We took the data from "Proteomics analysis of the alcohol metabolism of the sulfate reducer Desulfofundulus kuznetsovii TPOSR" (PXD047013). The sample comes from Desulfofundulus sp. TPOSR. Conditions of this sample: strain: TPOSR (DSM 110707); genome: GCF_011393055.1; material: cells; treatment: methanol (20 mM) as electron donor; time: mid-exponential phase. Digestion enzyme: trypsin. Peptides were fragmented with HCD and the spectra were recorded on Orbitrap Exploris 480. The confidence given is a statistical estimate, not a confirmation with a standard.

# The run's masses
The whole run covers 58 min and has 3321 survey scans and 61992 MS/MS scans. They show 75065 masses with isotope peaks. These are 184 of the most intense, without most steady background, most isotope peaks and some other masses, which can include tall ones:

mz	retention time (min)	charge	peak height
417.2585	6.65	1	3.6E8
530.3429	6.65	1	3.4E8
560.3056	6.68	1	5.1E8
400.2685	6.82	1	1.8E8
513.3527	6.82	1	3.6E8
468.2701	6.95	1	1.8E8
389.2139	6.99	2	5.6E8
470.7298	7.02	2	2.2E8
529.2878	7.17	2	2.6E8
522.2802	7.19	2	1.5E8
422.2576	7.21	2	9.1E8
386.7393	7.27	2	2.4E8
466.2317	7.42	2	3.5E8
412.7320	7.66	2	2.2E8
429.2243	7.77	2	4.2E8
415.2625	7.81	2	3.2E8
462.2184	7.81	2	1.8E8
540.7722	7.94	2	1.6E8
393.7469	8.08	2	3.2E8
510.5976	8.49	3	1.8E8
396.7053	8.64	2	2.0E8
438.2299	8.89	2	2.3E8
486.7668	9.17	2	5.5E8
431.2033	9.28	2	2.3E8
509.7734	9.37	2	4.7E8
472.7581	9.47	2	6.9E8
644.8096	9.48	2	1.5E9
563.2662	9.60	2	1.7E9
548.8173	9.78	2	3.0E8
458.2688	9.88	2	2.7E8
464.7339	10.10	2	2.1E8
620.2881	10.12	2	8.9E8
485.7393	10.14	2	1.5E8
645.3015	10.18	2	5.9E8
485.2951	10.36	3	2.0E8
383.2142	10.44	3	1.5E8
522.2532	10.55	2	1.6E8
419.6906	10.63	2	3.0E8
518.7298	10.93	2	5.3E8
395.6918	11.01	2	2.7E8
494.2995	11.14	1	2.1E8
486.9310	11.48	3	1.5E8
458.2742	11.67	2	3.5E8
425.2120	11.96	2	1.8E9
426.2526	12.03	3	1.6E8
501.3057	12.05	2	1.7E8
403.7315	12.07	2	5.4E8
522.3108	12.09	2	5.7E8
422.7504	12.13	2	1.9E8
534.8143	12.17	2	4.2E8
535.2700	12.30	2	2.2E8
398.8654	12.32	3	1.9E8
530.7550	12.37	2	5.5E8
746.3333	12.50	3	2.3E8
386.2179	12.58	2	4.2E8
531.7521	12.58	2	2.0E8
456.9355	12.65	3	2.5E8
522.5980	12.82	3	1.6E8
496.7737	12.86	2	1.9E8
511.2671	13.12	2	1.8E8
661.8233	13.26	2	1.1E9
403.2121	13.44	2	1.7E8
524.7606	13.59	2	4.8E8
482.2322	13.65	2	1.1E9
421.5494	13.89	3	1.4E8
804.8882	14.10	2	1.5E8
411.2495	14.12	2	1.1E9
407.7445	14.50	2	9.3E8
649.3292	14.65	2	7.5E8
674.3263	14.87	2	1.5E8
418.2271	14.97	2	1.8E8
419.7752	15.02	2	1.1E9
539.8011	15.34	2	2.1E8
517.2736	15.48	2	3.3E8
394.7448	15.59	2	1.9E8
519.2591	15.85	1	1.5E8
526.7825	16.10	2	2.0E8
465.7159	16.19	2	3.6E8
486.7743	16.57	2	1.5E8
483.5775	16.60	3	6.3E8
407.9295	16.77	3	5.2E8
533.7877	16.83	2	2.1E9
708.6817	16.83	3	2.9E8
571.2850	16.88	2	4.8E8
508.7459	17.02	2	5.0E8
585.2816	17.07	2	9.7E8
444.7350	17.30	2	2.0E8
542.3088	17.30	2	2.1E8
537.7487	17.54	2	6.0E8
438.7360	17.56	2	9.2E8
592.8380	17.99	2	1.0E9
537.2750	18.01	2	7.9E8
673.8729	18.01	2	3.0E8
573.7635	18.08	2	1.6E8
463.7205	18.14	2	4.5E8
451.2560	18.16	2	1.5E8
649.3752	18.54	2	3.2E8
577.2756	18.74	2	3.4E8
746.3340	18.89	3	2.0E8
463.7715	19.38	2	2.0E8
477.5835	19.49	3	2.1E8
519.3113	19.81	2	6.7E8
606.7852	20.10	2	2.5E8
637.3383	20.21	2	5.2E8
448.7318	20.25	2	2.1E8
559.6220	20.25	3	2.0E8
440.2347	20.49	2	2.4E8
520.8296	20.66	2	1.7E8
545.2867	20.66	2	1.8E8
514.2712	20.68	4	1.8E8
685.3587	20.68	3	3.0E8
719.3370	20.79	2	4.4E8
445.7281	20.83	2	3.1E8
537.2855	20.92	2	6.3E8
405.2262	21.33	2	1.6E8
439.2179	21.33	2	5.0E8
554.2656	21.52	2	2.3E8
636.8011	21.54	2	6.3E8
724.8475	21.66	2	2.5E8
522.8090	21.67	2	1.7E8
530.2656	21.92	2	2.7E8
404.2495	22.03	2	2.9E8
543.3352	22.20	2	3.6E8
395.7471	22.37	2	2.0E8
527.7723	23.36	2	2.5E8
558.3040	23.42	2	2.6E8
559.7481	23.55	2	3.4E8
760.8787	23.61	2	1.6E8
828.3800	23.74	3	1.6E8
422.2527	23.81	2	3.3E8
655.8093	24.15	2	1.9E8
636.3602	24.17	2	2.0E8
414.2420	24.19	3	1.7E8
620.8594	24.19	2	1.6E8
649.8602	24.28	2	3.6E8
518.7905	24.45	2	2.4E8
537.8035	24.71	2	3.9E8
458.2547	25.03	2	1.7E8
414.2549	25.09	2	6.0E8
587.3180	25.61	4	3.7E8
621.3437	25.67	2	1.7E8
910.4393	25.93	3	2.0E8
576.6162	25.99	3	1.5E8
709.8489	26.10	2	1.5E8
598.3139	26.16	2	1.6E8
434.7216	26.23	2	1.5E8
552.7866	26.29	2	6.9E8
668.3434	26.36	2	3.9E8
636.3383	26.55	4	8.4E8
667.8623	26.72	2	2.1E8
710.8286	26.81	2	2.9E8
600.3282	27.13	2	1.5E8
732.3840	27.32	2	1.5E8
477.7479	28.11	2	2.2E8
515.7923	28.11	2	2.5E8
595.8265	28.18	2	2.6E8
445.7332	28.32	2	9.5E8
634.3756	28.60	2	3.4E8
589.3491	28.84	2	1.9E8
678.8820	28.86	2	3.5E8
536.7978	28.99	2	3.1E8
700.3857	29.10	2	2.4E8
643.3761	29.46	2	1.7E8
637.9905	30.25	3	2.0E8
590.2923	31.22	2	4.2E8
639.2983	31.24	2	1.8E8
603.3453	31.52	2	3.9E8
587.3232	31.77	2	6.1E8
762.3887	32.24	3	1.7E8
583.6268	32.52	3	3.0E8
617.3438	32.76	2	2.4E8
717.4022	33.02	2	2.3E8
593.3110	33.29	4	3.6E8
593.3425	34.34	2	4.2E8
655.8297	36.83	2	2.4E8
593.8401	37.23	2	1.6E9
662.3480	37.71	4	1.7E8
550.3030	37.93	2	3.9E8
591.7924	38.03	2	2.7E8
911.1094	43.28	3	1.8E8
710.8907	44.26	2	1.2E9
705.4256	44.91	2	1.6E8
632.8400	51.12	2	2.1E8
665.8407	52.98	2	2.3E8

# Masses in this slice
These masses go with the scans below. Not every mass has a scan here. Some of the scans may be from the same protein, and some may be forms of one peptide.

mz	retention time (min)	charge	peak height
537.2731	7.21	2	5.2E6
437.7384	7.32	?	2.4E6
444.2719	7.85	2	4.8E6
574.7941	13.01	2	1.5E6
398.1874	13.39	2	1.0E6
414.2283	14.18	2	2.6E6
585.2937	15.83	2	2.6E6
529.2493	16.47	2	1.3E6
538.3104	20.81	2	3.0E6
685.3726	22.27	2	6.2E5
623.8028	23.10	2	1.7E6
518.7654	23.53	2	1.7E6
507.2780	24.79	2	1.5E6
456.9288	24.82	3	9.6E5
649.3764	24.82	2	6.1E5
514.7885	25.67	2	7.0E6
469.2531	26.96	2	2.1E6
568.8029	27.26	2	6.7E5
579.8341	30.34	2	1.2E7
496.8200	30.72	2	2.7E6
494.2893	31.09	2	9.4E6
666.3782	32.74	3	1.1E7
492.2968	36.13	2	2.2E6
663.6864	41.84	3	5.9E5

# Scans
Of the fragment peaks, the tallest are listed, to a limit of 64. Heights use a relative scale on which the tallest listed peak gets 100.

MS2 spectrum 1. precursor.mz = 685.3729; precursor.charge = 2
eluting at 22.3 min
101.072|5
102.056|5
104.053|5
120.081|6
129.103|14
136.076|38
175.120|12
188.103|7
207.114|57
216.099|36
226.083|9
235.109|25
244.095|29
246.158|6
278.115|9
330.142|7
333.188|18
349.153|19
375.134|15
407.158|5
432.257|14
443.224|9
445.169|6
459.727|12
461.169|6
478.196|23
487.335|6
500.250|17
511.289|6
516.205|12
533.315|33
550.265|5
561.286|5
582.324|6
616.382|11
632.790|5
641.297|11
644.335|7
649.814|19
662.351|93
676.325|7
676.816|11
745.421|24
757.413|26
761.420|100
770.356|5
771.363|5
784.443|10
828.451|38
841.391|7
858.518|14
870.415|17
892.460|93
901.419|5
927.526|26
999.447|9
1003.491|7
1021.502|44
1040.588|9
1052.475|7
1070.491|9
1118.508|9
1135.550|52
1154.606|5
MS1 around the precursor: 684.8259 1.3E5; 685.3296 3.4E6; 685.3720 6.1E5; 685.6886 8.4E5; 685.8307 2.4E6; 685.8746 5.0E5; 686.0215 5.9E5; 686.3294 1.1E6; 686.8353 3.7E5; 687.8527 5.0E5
Proposed sequence: NTNLVAPVEVGEK (confidence 0.75)
Peaks accounted for: imm(E) 102.06; y1-H2O 129.10; a2 188.10; b2 216.10; b3 330.14; b4 443.22; y5 561.29; y7 757.41; y8 828.45; y9 927.53; y10 1040.59

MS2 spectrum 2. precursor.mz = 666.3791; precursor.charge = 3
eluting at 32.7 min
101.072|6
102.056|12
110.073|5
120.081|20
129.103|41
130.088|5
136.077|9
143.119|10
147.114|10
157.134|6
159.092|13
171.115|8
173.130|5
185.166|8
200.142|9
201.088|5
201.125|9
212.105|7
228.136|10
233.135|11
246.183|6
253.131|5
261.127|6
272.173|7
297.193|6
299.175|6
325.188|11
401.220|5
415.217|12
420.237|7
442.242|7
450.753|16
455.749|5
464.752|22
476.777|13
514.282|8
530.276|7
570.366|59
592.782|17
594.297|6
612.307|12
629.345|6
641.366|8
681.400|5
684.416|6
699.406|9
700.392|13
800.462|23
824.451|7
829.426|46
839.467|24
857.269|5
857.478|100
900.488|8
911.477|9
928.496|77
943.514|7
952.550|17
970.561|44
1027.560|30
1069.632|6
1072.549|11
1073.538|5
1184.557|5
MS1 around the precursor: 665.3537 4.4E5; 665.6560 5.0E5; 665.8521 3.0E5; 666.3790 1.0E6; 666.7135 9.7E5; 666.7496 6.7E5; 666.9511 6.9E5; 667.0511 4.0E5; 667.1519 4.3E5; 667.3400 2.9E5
Proposed sequence: WTNKVAEVVLGTEPNIVK (confidence 0.99)
Peaks accounted for: imm(E) 102.06; y1-H2O 129.10; y1-NH3 130.09; int(VA-CO) 143.12; y1 147.11; imm(W) 159.09; int(VA) 171.12; int(NI-CO) 200.14; int(AE) 201.09; int(PN) 212.11; int(NI) 228.14; y2 246.18; int(PNI) 325.19; b7²⁺ 415.22; y8-H2O²⁺ 420.24; b8-H2O²⁺ 455.75; b8²⁺ 464.75; y9-H2O²⁺ 476.78; b9²⁺ 514.28; b4 530.28; y5 570.37; b5 629.35; y6-H2O 681.40; y6 699.41; y7 800.46; b7 829.43; y8-H2O 839.47; y8 857.48; b8-NH3 911.48; b8 928.50; y9-H2O 952.55; y9 970.56; b9 1027.56; y10 1069.63

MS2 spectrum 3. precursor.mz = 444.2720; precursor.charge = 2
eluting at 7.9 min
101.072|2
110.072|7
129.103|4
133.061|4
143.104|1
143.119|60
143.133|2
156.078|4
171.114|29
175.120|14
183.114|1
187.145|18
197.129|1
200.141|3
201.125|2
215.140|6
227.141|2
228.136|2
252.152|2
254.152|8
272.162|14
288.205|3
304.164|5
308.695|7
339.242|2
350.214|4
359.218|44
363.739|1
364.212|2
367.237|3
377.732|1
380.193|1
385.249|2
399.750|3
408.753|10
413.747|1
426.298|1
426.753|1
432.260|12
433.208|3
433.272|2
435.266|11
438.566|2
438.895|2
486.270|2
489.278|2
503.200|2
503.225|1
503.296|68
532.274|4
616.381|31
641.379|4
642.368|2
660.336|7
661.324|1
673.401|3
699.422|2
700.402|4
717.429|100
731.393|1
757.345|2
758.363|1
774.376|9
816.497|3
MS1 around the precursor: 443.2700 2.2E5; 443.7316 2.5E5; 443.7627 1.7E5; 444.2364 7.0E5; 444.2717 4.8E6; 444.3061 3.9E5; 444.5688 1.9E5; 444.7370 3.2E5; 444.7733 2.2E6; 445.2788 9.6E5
Proposed sequence: AVTIAKER (confidence 0.99)
Peaks accounted for: a2 143.12; b2 171.11; y1 175.12; int(VT-H2O) 183.11; int(TI-CO) 187.15; int(TI-H2O) 197.13; int(AK) 200.14; int(VT) 201.13; int(TI) 215.14; y4²⁺ 252.15; b3-H2O 254.15; b3 272.16; y2 304.16; y5²⁺ 308.70; y6-H2O²⁺ 350.21; y6²⁺ 359.22; b4-H2O 367.24; b4 385.25; y7-H2O²⁺ 399.75; y7²⁺ 408.75; y3 432.26; parent-H2O²⁺ 435.27; y4-NH3 486.27; y4 503.30; y5 616.38; y6-H2O 699.42; y6-NH3 700.40; y6 717.43; y7 816.50

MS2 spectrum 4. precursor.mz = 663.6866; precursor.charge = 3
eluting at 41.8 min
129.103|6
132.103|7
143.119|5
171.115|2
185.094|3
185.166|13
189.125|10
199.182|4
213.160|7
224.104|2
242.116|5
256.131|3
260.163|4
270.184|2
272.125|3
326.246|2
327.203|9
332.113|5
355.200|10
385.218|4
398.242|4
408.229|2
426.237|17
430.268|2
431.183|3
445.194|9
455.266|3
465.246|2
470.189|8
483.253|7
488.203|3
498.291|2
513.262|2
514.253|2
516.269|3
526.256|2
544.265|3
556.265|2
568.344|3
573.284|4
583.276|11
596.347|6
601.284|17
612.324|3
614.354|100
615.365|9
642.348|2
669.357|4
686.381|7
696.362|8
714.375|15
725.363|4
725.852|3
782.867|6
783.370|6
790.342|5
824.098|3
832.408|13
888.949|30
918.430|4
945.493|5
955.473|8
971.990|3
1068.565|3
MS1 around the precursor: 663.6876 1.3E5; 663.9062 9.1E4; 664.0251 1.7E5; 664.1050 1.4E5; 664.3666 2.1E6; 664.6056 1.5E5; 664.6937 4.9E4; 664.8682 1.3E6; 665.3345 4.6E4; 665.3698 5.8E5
Proposed sequence: no reliable match

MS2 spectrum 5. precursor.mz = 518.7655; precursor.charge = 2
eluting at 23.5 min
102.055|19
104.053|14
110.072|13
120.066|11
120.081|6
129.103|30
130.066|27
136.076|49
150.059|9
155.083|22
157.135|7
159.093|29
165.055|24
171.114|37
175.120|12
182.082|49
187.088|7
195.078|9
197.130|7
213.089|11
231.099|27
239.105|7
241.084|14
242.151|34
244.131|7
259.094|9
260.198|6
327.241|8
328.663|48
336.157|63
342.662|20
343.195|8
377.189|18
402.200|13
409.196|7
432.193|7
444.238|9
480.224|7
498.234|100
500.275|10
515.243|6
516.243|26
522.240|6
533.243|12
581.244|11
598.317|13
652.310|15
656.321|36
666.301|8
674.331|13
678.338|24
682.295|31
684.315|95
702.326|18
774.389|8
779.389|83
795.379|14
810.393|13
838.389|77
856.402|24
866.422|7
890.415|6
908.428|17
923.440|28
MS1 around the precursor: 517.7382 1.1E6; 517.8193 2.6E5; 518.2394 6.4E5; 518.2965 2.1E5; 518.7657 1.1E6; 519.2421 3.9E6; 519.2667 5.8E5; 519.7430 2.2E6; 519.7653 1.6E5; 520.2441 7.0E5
Proposed sequence: IGALTGDKMM (confidence 0.90)
Peaks accounted for: imm(M) 104.05; y1 150.06; b2 171.11; b3 242.15; y3 409.20; b9²⁺ 444.24; y5 581.24; y6 682.30; y7 795.38; y8 866.42; y9 923.44

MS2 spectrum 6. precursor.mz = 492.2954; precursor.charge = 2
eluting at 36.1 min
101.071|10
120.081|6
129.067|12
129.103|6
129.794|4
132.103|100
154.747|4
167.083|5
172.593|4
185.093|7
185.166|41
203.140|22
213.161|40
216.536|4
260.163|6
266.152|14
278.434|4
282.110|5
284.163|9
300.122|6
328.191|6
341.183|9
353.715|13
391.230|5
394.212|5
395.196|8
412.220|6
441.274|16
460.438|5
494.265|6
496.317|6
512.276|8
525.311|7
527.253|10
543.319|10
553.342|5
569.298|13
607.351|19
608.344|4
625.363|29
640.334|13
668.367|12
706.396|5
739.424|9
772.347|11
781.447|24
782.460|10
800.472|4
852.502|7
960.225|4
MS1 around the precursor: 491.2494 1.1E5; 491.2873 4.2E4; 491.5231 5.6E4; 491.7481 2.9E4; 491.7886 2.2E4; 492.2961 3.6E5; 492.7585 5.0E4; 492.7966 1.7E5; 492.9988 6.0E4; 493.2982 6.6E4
Proposed sequence: IVIDPSVGAL (confidence 0.99)
Peaks accounted for: int(GA-CO) 101.07; int(GA) 129.07; y1 132.10; int(PS-H2O) 167.08; int(PS) 185.09; a2 185.17; y2 203.14; b2 213.16; y3 260.16; int(PSV-H2O) 266.15; int(DPS-H2O) 282.11; int(PSV) 284.16; int(DPS) 300.12; int(VID) 328.19; int(PSVG) 341.18; int(PSVGA) 412.22; b4 441.27; y6-H2O 525.31; y6 543.32; b6-H2O 607.35; b6 625.36; y7-H2O 640.33; b8 781.45

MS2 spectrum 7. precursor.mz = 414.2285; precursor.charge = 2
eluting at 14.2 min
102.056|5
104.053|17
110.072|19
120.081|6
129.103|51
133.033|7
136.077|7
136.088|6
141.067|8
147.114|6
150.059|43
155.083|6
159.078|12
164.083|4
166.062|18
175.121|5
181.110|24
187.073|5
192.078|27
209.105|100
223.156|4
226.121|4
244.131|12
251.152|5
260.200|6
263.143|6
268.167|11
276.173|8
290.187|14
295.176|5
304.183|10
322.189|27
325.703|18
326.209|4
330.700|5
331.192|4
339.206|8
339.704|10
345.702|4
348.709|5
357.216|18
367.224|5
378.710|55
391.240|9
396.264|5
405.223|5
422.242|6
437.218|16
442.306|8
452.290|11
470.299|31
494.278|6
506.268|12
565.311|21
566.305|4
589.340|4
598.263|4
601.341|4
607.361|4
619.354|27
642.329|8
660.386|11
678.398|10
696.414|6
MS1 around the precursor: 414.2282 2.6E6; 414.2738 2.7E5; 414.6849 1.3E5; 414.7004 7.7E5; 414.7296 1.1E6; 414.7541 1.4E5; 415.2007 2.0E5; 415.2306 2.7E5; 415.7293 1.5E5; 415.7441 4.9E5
Proposed sequence: AHIDKLM (confidence 0.99)
Peaks accounted for: imm(M) 104.05; imm(H) 110.07; y1 150.06; a2 181.11; b2 209.11; int(HI-CO) 223.16; int(DK) 244.13; int(HI) 251.15; y2 263.14; b3-H2O 304.18; b3 322.19; b6-H2O²⁺ 330.70; b6-NH3²⁺ 331.19; b6²⁺ 339.70; int(IDK) 357.22; y6²⁺ 378.71; y3 391.24; parent-H2O²⁺ 405.22; b4 437.22; int(IDKL) 470.30; int(HIDK) 494.28; y4 506.27; b5 565.31; y5-H2O 601.34; y5 619.35; b6-H2O 660.39; b6 678.40

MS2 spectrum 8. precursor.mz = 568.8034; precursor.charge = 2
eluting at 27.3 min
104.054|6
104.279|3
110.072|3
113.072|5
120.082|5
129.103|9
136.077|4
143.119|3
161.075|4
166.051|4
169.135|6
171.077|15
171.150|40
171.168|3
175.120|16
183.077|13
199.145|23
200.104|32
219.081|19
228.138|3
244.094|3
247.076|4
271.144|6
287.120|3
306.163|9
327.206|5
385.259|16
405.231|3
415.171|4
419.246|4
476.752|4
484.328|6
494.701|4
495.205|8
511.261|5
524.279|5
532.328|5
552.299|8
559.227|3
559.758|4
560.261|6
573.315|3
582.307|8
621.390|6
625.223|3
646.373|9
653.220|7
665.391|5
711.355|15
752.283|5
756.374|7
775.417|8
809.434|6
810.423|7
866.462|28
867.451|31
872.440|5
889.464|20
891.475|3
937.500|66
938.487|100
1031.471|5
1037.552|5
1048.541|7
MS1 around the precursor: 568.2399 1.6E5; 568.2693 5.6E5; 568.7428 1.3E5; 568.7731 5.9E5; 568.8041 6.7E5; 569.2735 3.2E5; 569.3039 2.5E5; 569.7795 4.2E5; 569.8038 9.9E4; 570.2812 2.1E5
Proposed sequence: AQAGGSLFVMR (confidence 0.99)
Peaks accounted for: imm(M) 104.05; imm(F) 120.08; y1 175.12; b2-NH3 183.08; b2 200.10; b3 271.14; y2 306.16; y3 405.23; y10-H2O²⁺ 524.28; y4 552.30; y5 665.39; y7 809.43; y8 866.46; y9 937.50; y10-NH3 1048.54

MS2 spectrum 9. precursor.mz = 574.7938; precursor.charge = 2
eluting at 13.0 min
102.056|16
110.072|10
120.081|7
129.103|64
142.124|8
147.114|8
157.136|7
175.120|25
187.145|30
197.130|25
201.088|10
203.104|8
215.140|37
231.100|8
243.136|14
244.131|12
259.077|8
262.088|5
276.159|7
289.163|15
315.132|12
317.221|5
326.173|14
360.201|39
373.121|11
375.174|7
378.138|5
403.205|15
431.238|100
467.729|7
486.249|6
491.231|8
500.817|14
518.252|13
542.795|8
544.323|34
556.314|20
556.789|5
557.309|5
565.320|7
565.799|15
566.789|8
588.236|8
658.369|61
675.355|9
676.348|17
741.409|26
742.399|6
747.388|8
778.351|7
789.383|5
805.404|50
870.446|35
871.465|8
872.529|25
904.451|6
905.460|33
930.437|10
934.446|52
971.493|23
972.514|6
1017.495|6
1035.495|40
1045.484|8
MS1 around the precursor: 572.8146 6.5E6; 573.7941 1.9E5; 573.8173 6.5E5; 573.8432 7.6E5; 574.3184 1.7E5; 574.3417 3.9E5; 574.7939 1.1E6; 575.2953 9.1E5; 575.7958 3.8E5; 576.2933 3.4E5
Proposed sequence: ITEM[Oxidation]NLAANR (confidence 0.99)
Peaks accounted for: imm(E) 102.06; y1 175.12; a2 187.15; b2-H2O 197.13; int(TE-CO) 203.10; b2 215.14; int(TE) 231.10; int(M[Oxidation]N) 262.09; y2 289.16; b3-H2O 326.17; y3 360.20; int(M[Oxidation]NL) 375.17; int(TEM[Oxidation]) 378.14; y7²⁺ 403.21; y4 431.24; y8²⁺ 467.73; y9-CH4SO²⁺ 486.25; y9²⁺ 518.25; parent-CH4SO²⁺ 542.80; y5 544.32; b5-NH3 588.24; y6 658.37; y7-CH4SO 741.41; b7 789.38; y7 805.40; y8-CH4SO 870.45; y8 934.45; y9-CH4SO 971.49; y9 1035.50

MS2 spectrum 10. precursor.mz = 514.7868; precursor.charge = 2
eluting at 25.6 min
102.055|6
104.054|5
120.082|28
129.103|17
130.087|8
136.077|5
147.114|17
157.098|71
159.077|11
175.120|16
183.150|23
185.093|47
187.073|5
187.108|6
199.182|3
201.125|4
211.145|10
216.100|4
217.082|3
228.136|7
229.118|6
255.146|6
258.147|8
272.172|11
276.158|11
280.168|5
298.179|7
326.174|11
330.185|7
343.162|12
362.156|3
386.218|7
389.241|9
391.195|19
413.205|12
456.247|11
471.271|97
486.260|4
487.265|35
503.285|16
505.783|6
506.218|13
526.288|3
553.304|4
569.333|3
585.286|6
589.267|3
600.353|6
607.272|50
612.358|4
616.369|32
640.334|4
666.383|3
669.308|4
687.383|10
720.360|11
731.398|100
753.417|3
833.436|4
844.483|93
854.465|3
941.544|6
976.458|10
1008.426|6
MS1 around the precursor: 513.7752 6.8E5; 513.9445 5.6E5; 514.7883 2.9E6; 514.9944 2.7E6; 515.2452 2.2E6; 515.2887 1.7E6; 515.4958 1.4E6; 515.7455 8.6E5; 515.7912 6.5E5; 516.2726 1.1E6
Proposed sequence: SPLDINLEK (confidence 0.99)
Peaks accounted for: imm(E) 102.06; y1-H2O 129.10; y1-NH3 130.09; y1 147.11; a2 157.10; int(PL-CO) 183.15; b2 185.09; int(LD-CO) 201.13; int(PL) 211.15; int(IN) 228.14; int(LD) 229.12; y2-H2O 258.15; y2 276.16; b3-H2O 280.17; b3 298.18; int(PLD) 326.17; int(DIN) 343.16; y3 389.24; b4 413.21; int(LDIN) 456.25; y8²⁺ 471.27; y4-NH3 486.26; y4 503.29; parent-H2O²⁺ 505.78; b5 526.29; int(PLDIN) 553.30; y5 616.37; b6 640.33; int(PLDINL) 666.38; y6 731.40; b7 753.42; y7 844.48; y8 941.54

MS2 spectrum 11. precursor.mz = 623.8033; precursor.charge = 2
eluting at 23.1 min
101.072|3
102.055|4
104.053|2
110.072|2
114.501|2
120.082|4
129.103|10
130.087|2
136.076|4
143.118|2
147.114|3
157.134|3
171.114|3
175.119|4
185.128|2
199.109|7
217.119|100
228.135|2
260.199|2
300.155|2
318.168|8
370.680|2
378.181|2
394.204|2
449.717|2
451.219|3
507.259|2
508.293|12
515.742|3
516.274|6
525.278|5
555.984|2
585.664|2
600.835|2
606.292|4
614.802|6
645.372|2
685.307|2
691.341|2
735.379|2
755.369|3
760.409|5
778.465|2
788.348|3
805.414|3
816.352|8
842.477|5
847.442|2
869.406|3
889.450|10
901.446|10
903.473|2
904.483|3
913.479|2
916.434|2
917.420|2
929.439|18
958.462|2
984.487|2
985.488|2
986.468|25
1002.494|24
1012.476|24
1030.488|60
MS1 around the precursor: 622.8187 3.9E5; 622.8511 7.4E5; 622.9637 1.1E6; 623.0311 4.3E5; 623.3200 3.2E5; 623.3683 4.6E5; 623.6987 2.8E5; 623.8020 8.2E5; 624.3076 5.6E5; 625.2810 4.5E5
Proposed sequence: GGPGMREMLTPT (confidence 0.99)
Peaks accounted for: y1-H2O 102.06; imm(M) 104.05; y2-H2O 199.11; y2 217.12; y3-H2O 300.16; y3 318.17; b10²⁺ 515.74; parent-H2O²⁺ 614.80; b7 685.31; y6 691.34; b8 816.35; y7 847.44; a9 901.45; b9 929.44; a10 1002.49; b10-H2O 1012.48; b10 1030.49

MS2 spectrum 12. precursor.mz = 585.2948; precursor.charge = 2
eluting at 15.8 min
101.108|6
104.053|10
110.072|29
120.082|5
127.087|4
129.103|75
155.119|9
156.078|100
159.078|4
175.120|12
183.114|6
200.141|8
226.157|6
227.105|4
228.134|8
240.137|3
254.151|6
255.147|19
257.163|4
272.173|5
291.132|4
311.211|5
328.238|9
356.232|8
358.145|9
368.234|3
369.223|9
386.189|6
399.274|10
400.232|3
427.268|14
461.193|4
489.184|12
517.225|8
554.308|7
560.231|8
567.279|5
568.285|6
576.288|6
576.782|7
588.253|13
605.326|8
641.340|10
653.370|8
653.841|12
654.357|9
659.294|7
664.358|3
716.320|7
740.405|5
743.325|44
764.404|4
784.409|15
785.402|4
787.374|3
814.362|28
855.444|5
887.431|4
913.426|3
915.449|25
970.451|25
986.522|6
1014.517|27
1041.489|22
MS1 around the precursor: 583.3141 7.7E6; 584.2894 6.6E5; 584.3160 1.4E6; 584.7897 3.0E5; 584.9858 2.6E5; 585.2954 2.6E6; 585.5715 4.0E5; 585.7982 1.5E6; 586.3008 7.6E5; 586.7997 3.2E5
Proposed sequence: KAGVAPEMMVH (confidence 0.90)
Peaks accounted for: a1 101.11; imm(M) 104.05; imm(H) 110.07; y1 156.08; b2-NH3 183.11; b2 200.14; int(PE) 227.11; int(AGV) 228.13; b3-NH3 240.14; b6-NH3²⁺ 254.15; y2 255.15; b3 257.16; a4 328.24; b4 356.23; int(PEM) 358.15; y3 386.19; a5 399.27; b5 427.27; int(PEMM) 489.18; y4 517.23; parent-H2O²⁺ 576.29; parent-NH3²⁺ 576.78; int(PEMMV) 588.25; b7 653.37; y6 743.33; b8 784.41; y7 814.36; y8 913.43; b9 915.45; y9 970.45; a10 986.52; b10 1014.52; y10 1041.49

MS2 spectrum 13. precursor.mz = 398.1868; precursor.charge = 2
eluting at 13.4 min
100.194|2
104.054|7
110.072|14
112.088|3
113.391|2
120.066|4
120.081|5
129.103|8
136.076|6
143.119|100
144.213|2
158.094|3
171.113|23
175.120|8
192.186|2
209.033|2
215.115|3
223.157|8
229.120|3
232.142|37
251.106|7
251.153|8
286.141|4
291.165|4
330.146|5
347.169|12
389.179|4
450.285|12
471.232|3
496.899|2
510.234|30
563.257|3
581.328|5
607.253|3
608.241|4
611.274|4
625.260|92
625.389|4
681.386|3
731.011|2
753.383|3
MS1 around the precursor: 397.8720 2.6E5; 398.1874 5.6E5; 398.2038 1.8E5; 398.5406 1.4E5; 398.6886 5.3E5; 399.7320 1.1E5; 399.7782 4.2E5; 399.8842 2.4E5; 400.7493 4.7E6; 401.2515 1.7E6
Proposed sequence: GLDYDGR (confidence 0.99)
Peaks accounted for: imm(R-NH3) 112.09; imm(Y) 136.08; a2 143.12; y1-NH3 158.09; b2 171.11; y1 175.12; y2-NH3 215.12; int(LD) 229.12; y2 232.14; b3 286.14; y3-NH3 330.15; y3 347.17; parent-H2O²⁺ 389.18; y4 510.23; y5-H2O 607.25; y5-NH3 608.24; y5 625.26

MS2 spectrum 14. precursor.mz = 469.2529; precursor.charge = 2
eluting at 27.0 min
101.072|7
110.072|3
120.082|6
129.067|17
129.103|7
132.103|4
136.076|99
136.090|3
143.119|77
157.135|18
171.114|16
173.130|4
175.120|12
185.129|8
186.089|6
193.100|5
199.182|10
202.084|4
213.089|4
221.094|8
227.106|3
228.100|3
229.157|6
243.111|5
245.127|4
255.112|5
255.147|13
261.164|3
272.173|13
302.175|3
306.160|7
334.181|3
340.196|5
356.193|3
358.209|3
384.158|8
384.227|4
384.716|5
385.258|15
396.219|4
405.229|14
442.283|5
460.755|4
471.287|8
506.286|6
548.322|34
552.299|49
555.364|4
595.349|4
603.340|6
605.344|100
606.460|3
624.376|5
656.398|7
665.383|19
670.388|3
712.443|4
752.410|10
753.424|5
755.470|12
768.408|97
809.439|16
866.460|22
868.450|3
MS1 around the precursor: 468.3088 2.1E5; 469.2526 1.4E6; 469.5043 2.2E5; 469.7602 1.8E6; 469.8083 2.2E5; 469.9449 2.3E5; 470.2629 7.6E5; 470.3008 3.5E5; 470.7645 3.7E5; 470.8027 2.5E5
Relative to scan 8, the neutral mass is about 199.10 Da lighter. Shared peaks include that scan's y1, y2, y3, y4, y5, y7 and y8.
Proposed sequence: AGGSLFVMR (confidence 0.99)
Peaks accounted for: a2 101.07; imm(F) 120.08; b2 129.07; y1 175.12; b3 186.09; int(GGS) 202.08; b4-H2O 255.11; y2 306.16; y7-H2O²⁺ 396.22; y3 405.23; y4 552.30; y5 665.38; y6 752.41; y7 809.44; y8 866.46

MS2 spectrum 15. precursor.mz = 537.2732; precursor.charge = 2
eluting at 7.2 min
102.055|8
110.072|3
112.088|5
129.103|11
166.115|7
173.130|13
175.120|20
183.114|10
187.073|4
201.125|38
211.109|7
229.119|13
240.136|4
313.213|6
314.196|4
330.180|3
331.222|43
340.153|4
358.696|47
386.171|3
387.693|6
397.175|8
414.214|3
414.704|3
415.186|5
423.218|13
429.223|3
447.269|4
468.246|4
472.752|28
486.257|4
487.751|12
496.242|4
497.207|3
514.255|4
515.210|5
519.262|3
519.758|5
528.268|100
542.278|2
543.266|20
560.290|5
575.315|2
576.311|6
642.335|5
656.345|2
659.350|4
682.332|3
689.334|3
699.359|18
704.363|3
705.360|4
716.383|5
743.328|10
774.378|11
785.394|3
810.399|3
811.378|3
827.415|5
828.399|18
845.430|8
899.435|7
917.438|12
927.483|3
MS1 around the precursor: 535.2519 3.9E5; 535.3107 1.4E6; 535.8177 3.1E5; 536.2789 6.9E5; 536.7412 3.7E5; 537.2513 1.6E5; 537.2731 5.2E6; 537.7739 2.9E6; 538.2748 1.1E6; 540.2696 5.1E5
Proposed sequence: EVEGVNDRR (confidence 0.99)
Peaks accounted for: a1 102.06; imm(R-NH3) 112.09; y1 175.12; int(EG) 187.07; a2 201.13; b2-H2O 211.11; b2 229.12; y2-H2O 313.21; y2-NH3 314.20; y5²⁺ 330.18; y2 331.22; b3-H2O 340.15; y6²⁺ 358.70; int(GVND) 386.17; b4-H2O 397.18; y7-H2O²⁺ 414.21; y7-NH3²⁺ 414.70; b4 415.19; y7²⁺ 423.22; y3-NH3 429.22; y8²⁺ 472.75; a5 486.26; b5-H2O 496.24; b5 514.26; parent-H2O²⁺ 528.27; y4-H2O 542.28; y4-NH3 543.27; y4 560.29; y5-NH3 642.34; y6-NH3 699.36; y6 716.38; b7 743.33; y7-H2O 827.42; y7-NH3 828.40; y7 845.43; b8 899.44; y8-NH3 927.48

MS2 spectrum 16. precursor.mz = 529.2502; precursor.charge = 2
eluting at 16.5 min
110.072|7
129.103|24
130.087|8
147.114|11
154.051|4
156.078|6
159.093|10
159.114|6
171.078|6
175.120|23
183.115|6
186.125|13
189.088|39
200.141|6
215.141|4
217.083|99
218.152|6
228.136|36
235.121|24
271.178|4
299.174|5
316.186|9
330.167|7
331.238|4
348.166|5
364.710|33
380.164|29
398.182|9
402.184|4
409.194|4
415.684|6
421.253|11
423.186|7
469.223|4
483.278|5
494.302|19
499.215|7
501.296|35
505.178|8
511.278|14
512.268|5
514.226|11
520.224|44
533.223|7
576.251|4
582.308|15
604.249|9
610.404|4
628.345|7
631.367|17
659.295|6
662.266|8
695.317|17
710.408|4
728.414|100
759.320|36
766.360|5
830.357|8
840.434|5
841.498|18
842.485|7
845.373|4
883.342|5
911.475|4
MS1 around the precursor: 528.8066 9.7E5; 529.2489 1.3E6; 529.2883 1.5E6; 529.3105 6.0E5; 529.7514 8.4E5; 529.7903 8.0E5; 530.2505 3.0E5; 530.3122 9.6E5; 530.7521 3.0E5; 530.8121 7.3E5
Proposed sequence: AGVAPEMM[Oxidation]VH (confidence 0.85); alternatively AGVAPEM[Oxidation]MVH (confidence 0.05)
These differ only in where the modification sits.
Fragments explained for the leading candidate: imm(H) 110.07; y1 156.08; a3 200.14; b3 228.14; a4 271.18; b4 299.17; y6-CH4SO²⁺ 348.17; y6²⁺ 380.16; y3 402.18; y7²⁺ 415.68; y4-CH4SO 469.22; y4 533.22; y5 662.27; y6 759.32; y7-CH4SO 766.36; y7 830.36

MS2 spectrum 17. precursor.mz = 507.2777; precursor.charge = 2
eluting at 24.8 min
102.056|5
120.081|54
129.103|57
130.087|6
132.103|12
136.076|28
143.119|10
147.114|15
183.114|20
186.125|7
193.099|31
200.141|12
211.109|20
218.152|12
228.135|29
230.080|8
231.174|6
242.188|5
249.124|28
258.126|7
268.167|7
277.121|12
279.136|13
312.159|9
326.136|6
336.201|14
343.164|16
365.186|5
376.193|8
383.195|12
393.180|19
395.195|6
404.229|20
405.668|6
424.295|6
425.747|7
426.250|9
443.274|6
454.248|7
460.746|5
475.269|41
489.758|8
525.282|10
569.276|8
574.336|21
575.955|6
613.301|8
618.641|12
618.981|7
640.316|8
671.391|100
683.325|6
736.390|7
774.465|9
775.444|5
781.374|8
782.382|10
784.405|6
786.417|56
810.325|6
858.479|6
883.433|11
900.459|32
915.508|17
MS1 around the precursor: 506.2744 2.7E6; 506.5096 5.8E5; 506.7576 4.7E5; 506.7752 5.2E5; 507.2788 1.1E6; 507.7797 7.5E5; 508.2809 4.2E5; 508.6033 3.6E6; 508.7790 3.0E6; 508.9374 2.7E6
Proposed sequence: LNDPVAWAK (confidence 0.99)
Peaks accounted for: y1-H2O 129.10; y1-NH3 130.09; y1 147.11; a2 200.14; b2-NH3 211.11; y2 218.15; b2 228.14; int(ND) 230.08; int(AW) 258.13; int(PVA) 268.17; int(DPV) 312.16; b3-NH3 326.14; y6²⁺ 336.20; b3 343.16; int(DPVA) 383.20; y3 404.23; int(PVAW) 454.25; y4 475.27; int(PVAWA) 525.28; y5 574.34; y6 671.39; y7 786.42; y8-NH3 883.43; y8 900.46

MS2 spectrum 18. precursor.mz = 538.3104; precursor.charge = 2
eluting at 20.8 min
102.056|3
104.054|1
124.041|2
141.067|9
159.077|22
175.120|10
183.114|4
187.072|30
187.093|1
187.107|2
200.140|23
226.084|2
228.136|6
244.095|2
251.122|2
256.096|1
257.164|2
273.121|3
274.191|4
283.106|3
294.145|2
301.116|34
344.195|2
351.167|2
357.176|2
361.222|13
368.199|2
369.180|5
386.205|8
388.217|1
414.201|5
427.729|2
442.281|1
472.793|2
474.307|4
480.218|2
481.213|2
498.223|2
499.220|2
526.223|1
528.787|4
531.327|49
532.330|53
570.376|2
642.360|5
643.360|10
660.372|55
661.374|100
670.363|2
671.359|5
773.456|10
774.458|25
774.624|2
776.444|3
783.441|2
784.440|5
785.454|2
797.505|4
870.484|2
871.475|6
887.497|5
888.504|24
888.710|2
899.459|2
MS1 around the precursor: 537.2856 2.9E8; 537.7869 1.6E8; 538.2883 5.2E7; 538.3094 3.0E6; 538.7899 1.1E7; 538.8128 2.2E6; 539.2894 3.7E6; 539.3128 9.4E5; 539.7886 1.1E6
Proposed sequence: unknown

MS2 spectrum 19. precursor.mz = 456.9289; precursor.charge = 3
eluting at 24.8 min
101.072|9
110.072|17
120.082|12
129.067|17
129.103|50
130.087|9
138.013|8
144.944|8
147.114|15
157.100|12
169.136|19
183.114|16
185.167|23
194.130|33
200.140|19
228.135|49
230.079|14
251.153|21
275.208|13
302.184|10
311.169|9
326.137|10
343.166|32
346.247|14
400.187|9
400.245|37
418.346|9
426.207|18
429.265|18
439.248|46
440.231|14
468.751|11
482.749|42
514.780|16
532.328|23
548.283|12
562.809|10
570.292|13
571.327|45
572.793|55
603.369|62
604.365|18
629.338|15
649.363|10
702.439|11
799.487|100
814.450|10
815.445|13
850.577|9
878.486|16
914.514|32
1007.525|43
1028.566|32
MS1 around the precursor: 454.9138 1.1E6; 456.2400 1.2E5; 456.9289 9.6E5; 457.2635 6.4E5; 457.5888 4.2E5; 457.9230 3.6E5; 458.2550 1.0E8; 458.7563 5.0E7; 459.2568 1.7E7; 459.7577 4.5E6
Proposed sequence: AGVLNDPVAWAKK (confidence 0.99)
Peaks accounted for: a2 101.07; b2 129.07; y1-H2O 129.10; y1-NH3 130.09; y1 147.11; int(GV) 157.10; a3 200.14; b3 228.14; int(ND) 230.08; y2 275.21; y5²⁺ 302.18; int(LND) 343.17; y3 346.25; y7²⁺ 400.25; y9²⁺ 514.78; y4 532.33; y10-NH3²⁺ 562.81; b6 570.29; y10²⁺ 571.33; y5 603.37; y12²⁺ 649.36; y6 702.44; y7 799.49; y8 914.51; y9 1028.57

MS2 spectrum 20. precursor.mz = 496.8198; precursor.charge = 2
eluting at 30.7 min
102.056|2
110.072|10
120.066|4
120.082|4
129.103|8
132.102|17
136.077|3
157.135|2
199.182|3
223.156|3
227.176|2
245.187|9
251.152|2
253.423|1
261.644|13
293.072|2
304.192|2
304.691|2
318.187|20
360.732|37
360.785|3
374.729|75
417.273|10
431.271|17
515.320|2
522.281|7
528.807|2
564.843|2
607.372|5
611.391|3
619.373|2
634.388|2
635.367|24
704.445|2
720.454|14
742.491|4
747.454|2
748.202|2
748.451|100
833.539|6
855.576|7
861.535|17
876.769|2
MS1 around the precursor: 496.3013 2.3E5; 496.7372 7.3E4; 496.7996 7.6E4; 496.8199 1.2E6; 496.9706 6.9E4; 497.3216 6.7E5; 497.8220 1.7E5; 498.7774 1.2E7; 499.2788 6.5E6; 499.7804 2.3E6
Proposed sequence: HLRDILIL (confidence 0.99)
Peaks accounted for: imm(H) 110.07; y1 132.10; a2 223.16; y2-H2O 227.18; y2 245.19; b2 251.15; b4²⁺ 261.64; b5²⁺ 318.19; b6²⁺ 374.73; b7²⁺ 431.27; b4 522.28; a5 607.37; b5 635.37; a6 720.45; y6 742.49; b6 748.45; a7 833.54; y7 855.58; b7 861.54

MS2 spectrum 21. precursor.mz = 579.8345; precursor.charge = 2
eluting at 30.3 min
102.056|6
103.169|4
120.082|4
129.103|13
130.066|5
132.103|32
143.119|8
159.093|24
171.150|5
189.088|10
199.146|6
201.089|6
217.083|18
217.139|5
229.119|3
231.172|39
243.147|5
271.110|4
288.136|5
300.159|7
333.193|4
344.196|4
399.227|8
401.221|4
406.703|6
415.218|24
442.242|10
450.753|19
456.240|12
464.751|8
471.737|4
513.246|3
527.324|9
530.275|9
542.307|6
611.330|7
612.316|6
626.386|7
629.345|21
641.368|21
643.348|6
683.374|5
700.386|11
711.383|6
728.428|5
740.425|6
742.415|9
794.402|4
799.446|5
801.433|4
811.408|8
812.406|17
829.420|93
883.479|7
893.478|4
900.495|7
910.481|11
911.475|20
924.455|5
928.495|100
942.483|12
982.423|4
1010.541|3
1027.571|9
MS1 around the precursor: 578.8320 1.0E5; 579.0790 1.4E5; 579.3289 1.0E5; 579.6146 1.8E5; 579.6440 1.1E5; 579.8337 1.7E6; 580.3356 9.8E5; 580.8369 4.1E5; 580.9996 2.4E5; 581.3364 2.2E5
Against scan 2, this peptide measures about 838.46 Da lighter. Shared peaks include scan 2's b4, b5, b7, b7²⁺, b8, b8²⁺ and b9. Moved by the same mass: scan 2's y9 to 132.10 (y1 here), y10 to 231.17 (y2 here).
Proposed sequence: WTNKVAEVVL (confidence 0.99)
Peaks accounted for: imm(E) 102.06; y1 132.10; imm(W) 159.09; int(VV-CO) 171.15; int(VV) 199.15; int(AE) 201.09; int(EV) 229.12; y2 231.17; int(NK) 243.15; b2 288.14; int(VAE) 300.16; int(TNK) 344.20; int(VAEV) 399.23; b7-NH3²⁺ 406.70; b7²⁺ 415.22; b8-NH3²⁺ 456.24; b8²⁺ 464.75; b4-NH3 513.25; b4 530.28; b5-H2O 611.33; b5-NH3 612.32; b5 629.35; b6 700.39; a7 801.43; b7-H2O 811.41; b7-NH3 812.41; b7 829.42; a8 900.50; b8-H2O 910.48; b8-NH3 911.48; b8 928.50; b9-NH3 1010.54; b9 1027.57

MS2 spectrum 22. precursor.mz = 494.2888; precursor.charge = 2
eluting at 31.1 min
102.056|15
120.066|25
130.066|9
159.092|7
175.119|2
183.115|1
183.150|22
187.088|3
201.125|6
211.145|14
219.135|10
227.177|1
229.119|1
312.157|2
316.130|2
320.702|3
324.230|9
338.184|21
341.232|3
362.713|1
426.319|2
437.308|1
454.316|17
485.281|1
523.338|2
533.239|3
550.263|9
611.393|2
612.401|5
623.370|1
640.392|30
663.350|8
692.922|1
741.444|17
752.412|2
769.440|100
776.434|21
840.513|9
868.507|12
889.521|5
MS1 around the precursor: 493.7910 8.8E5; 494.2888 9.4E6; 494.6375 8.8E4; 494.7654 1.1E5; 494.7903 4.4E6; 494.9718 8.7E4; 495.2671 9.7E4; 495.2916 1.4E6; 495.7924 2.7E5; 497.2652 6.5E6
Proposed sequence: RAILWEVT (confidence 0.99)
Peaks accounted for: y1-H2O 102.06; y1 120.07; imm(W) 159.09; y2-H2O 201.13; y2 219.14; int(IL) 227.18; int(EV) 229.12; int(WE) 316.13; b5²⁺ 320.70; b3 341.23; a4 426.32; b4 454.32; parent-H2O²⁺ 485.28; a5 612.40; b5-NH3 623.37; b5 640.39; a6 741.44; b6-NH3 752.41; b6 769.44; a7 840.51; b7 868.51

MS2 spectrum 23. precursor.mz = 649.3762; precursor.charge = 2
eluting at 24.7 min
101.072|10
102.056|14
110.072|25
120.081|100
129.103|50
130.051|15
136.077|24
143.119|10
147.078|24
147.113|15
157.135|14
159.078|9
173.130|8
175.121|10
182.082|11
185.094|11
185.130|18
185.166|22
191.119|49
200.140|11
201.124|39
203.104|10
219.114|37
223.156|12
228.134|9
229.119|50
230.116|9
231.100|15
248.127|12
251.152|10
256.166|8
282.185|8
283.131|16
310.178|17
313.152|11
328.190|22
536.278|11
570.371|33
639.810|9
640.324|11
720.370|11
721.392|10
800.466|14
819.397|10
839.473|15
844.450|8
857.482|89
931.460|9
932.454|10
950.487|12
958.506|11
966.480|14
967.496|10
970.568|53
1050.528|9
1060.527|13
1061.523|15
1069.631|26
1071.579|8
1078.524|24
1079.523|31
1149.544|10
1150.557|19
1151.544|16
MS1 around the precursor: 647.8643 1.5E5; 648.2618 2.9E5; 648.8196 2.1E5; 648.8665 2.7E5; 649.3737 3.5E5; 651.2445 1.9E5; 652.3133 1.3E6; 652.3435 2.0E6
Relative to scan 2, this peptide measures about 699.38 Da lighter. Shared peaks include scan 2's y1, y5, y7, y8, y9 and y10. Moved by the same mass: that scan's b8 to 229.12 (b2 here), b9 to 328.19 (b3 here).
Proposed sequence: EVVLGTEPNIVK (confidence 0.99)
Peaks accounted for: a1 102.06; y1-H2O 129.10; y1 147.11; a2 201.12; b2 229.12; b3-H2O 310.18; b3 328.19; y5 570.37; y7 800.47; y8-H2O 839.47; y8 857.48; y9 970.57; y10 1069.63

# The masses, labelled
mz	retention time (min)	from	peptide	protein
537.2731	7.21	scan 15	EVEGVNDRR	glmU
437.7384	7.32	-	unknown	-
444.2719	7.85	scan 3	AVTIAKER	CO-methylating acetyl-CoA synthase corrinoid iron-sulfur protein small subunit /acetyl-CoA decarbonylase/synthase delta subunit (A0A1M6DMW6)
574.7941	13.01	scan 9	ITEM[Oxidation]NLAANR	CO-methylating acetyl-CoA synthase corrinoid iron-sulfur protein small subunit /acetyl-CoA decarbonylase/synthase delta subunit (A0A1M6DMW6)
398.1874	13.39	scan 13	GLDYDGR	Hypoxanthine phosphoribosyltransferase (A0A1M6IW22)
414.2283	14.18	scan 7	AHIDKLM	CO-methylating acetyl-CoA synthase corrinoid iron-sulfur protein small subunit /acetyl-CoA decarbonylase/synthase delta subunit (A0A1M6DMW6)
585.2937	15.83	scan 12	KAGVAPEMMVH	ilvD
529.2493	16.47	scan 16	AGVAPEMM[Oxidation]VH (site uncertain)	ilvD
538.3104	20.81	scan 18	unknown	-
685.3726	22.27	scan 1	NTNLVAPVEVGEK (uncertain)	glmU, if the peptide is right
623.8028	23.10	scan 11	GGPGMREMLTPT	ilvD
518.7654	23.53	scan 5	IGALTGDKMM	CO-methylating acetyl-CoA synthase corrinoid iron-sulfur protein small subunit /acetyl-CoA decarbonylase/synthase delta subunit (A0A1M6DMW6)
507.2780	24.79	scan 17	LNDPVAWAK	CO-methylating acetyl-CoA synthase corrinoid iron-sulfur protein small subunit /acetyl-CoA decarbonylase/synthase delta subunit (A0A1M6DMW6)
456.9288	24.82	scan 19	AGVLNDPVAWAKK	CO-methylating acetyl-CoA synthase corrinoid iron-sulfur protein small subunit /acetyl-CoA decarbonylase/synthase delta subunit (A0A1M6DMW6)
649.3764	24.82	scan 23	EVVLGTEPNIVK	CO-methylating acetyl-CoA synthase corrinoid iron-sulfur protein small subunit /acetyl-CoA decarbonylase/synthase delta subunit (A0A1M6DMW6)
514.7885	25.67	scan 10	SPLDINLEK	CO-methylating acetyl-CoA synthase corrinoid iron-sulfur protein small subunit /acetyl-CoA decarbonylase/synthase delta subunit (A0A1M6DMW6)
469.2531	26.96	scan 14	AGGSLFVMR	CO-methylating acetyl-CoA synthase corrinoid iron-sulfur protein small subunit /acetyl-CoA decarbonylase/synthase delta subunit (A0A1M6DMW6)
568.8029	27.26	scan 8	AQAGGSLFVMR	CO-methylating acetyl-CoA synthase corrinoid iron-sulfur protein small subunit /acetyl-CoA decarbonylase/synthase delta subunit (A0A1M6DMW6)
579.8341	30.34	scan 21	WTNKVAEVVL	CO-methylating acetyl-CoA synthase corrinoid iron-sulfur protein small subunit /acetyl-CoA decarbonylase/synthase delta subunit (A0A1M6DMW6)
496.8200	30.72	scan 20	HLRDILIL	Hypoxanthine phosphoribosyltransferase (A0A1M6IW22)
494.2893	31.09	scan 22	RAILWEVT	CO-methylating acetyl-CoA synthase corrinoid iron-sulfur protein small subunit /acetyl-CoA decarbonylase/synthase delta subunit (A0A1M6DMW6)
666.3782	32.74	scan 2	WTNKVAEVVLGTEPNIVK	CO-methylating acetyl-CoA synthase corrinoid iron-sulfur protein small subunit /acetyl-CoA decarbonylase/synthase delta subunit (A0A1M6DMW6)
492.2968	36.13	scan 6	IVIDPSVGAL	a variant or close relative of CO-methylating acetyl-CoA synthase corrinoid iron-sulfur protein small subunit /acetyl-CoA decarbonylase/synthase delta subunit (A0A1M6DMW6)
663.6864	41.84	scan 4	unknown	-

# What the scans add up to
- Scans 2, 3, 5, 6, 7, 8, 9, 10, 14, 17, 19, 21, 22 and 23: 14 peptides of CO-methylating acetyl-CoA synthase corrinoid iron-sulfur protein small subunit /acetyl-CoA decarbonylase/synthase delta subunit (SAMN02745219_00977, A0A1M6DMW6, Desulfofundulus thermosubterraneus) or of its close relatives.
- Scans 11, 12 and 16: 3 peptides of Dihydroxy-acid dehydratase (ilvD, A0A6N7INU7, Desulfofundulus thermobenzoicus). These scans cover residues 389-399 and 436-447 of its 552 residues.
- Scans 13 and 20: 2 peptides of Hypoxanthine phosphoribosyltransferase (SAMN02745219_02441, A0A1M6IW22, Desulfofundulus thermosubterraneus). These scans cover residues 156-162 and 165-172 of its 185 residues.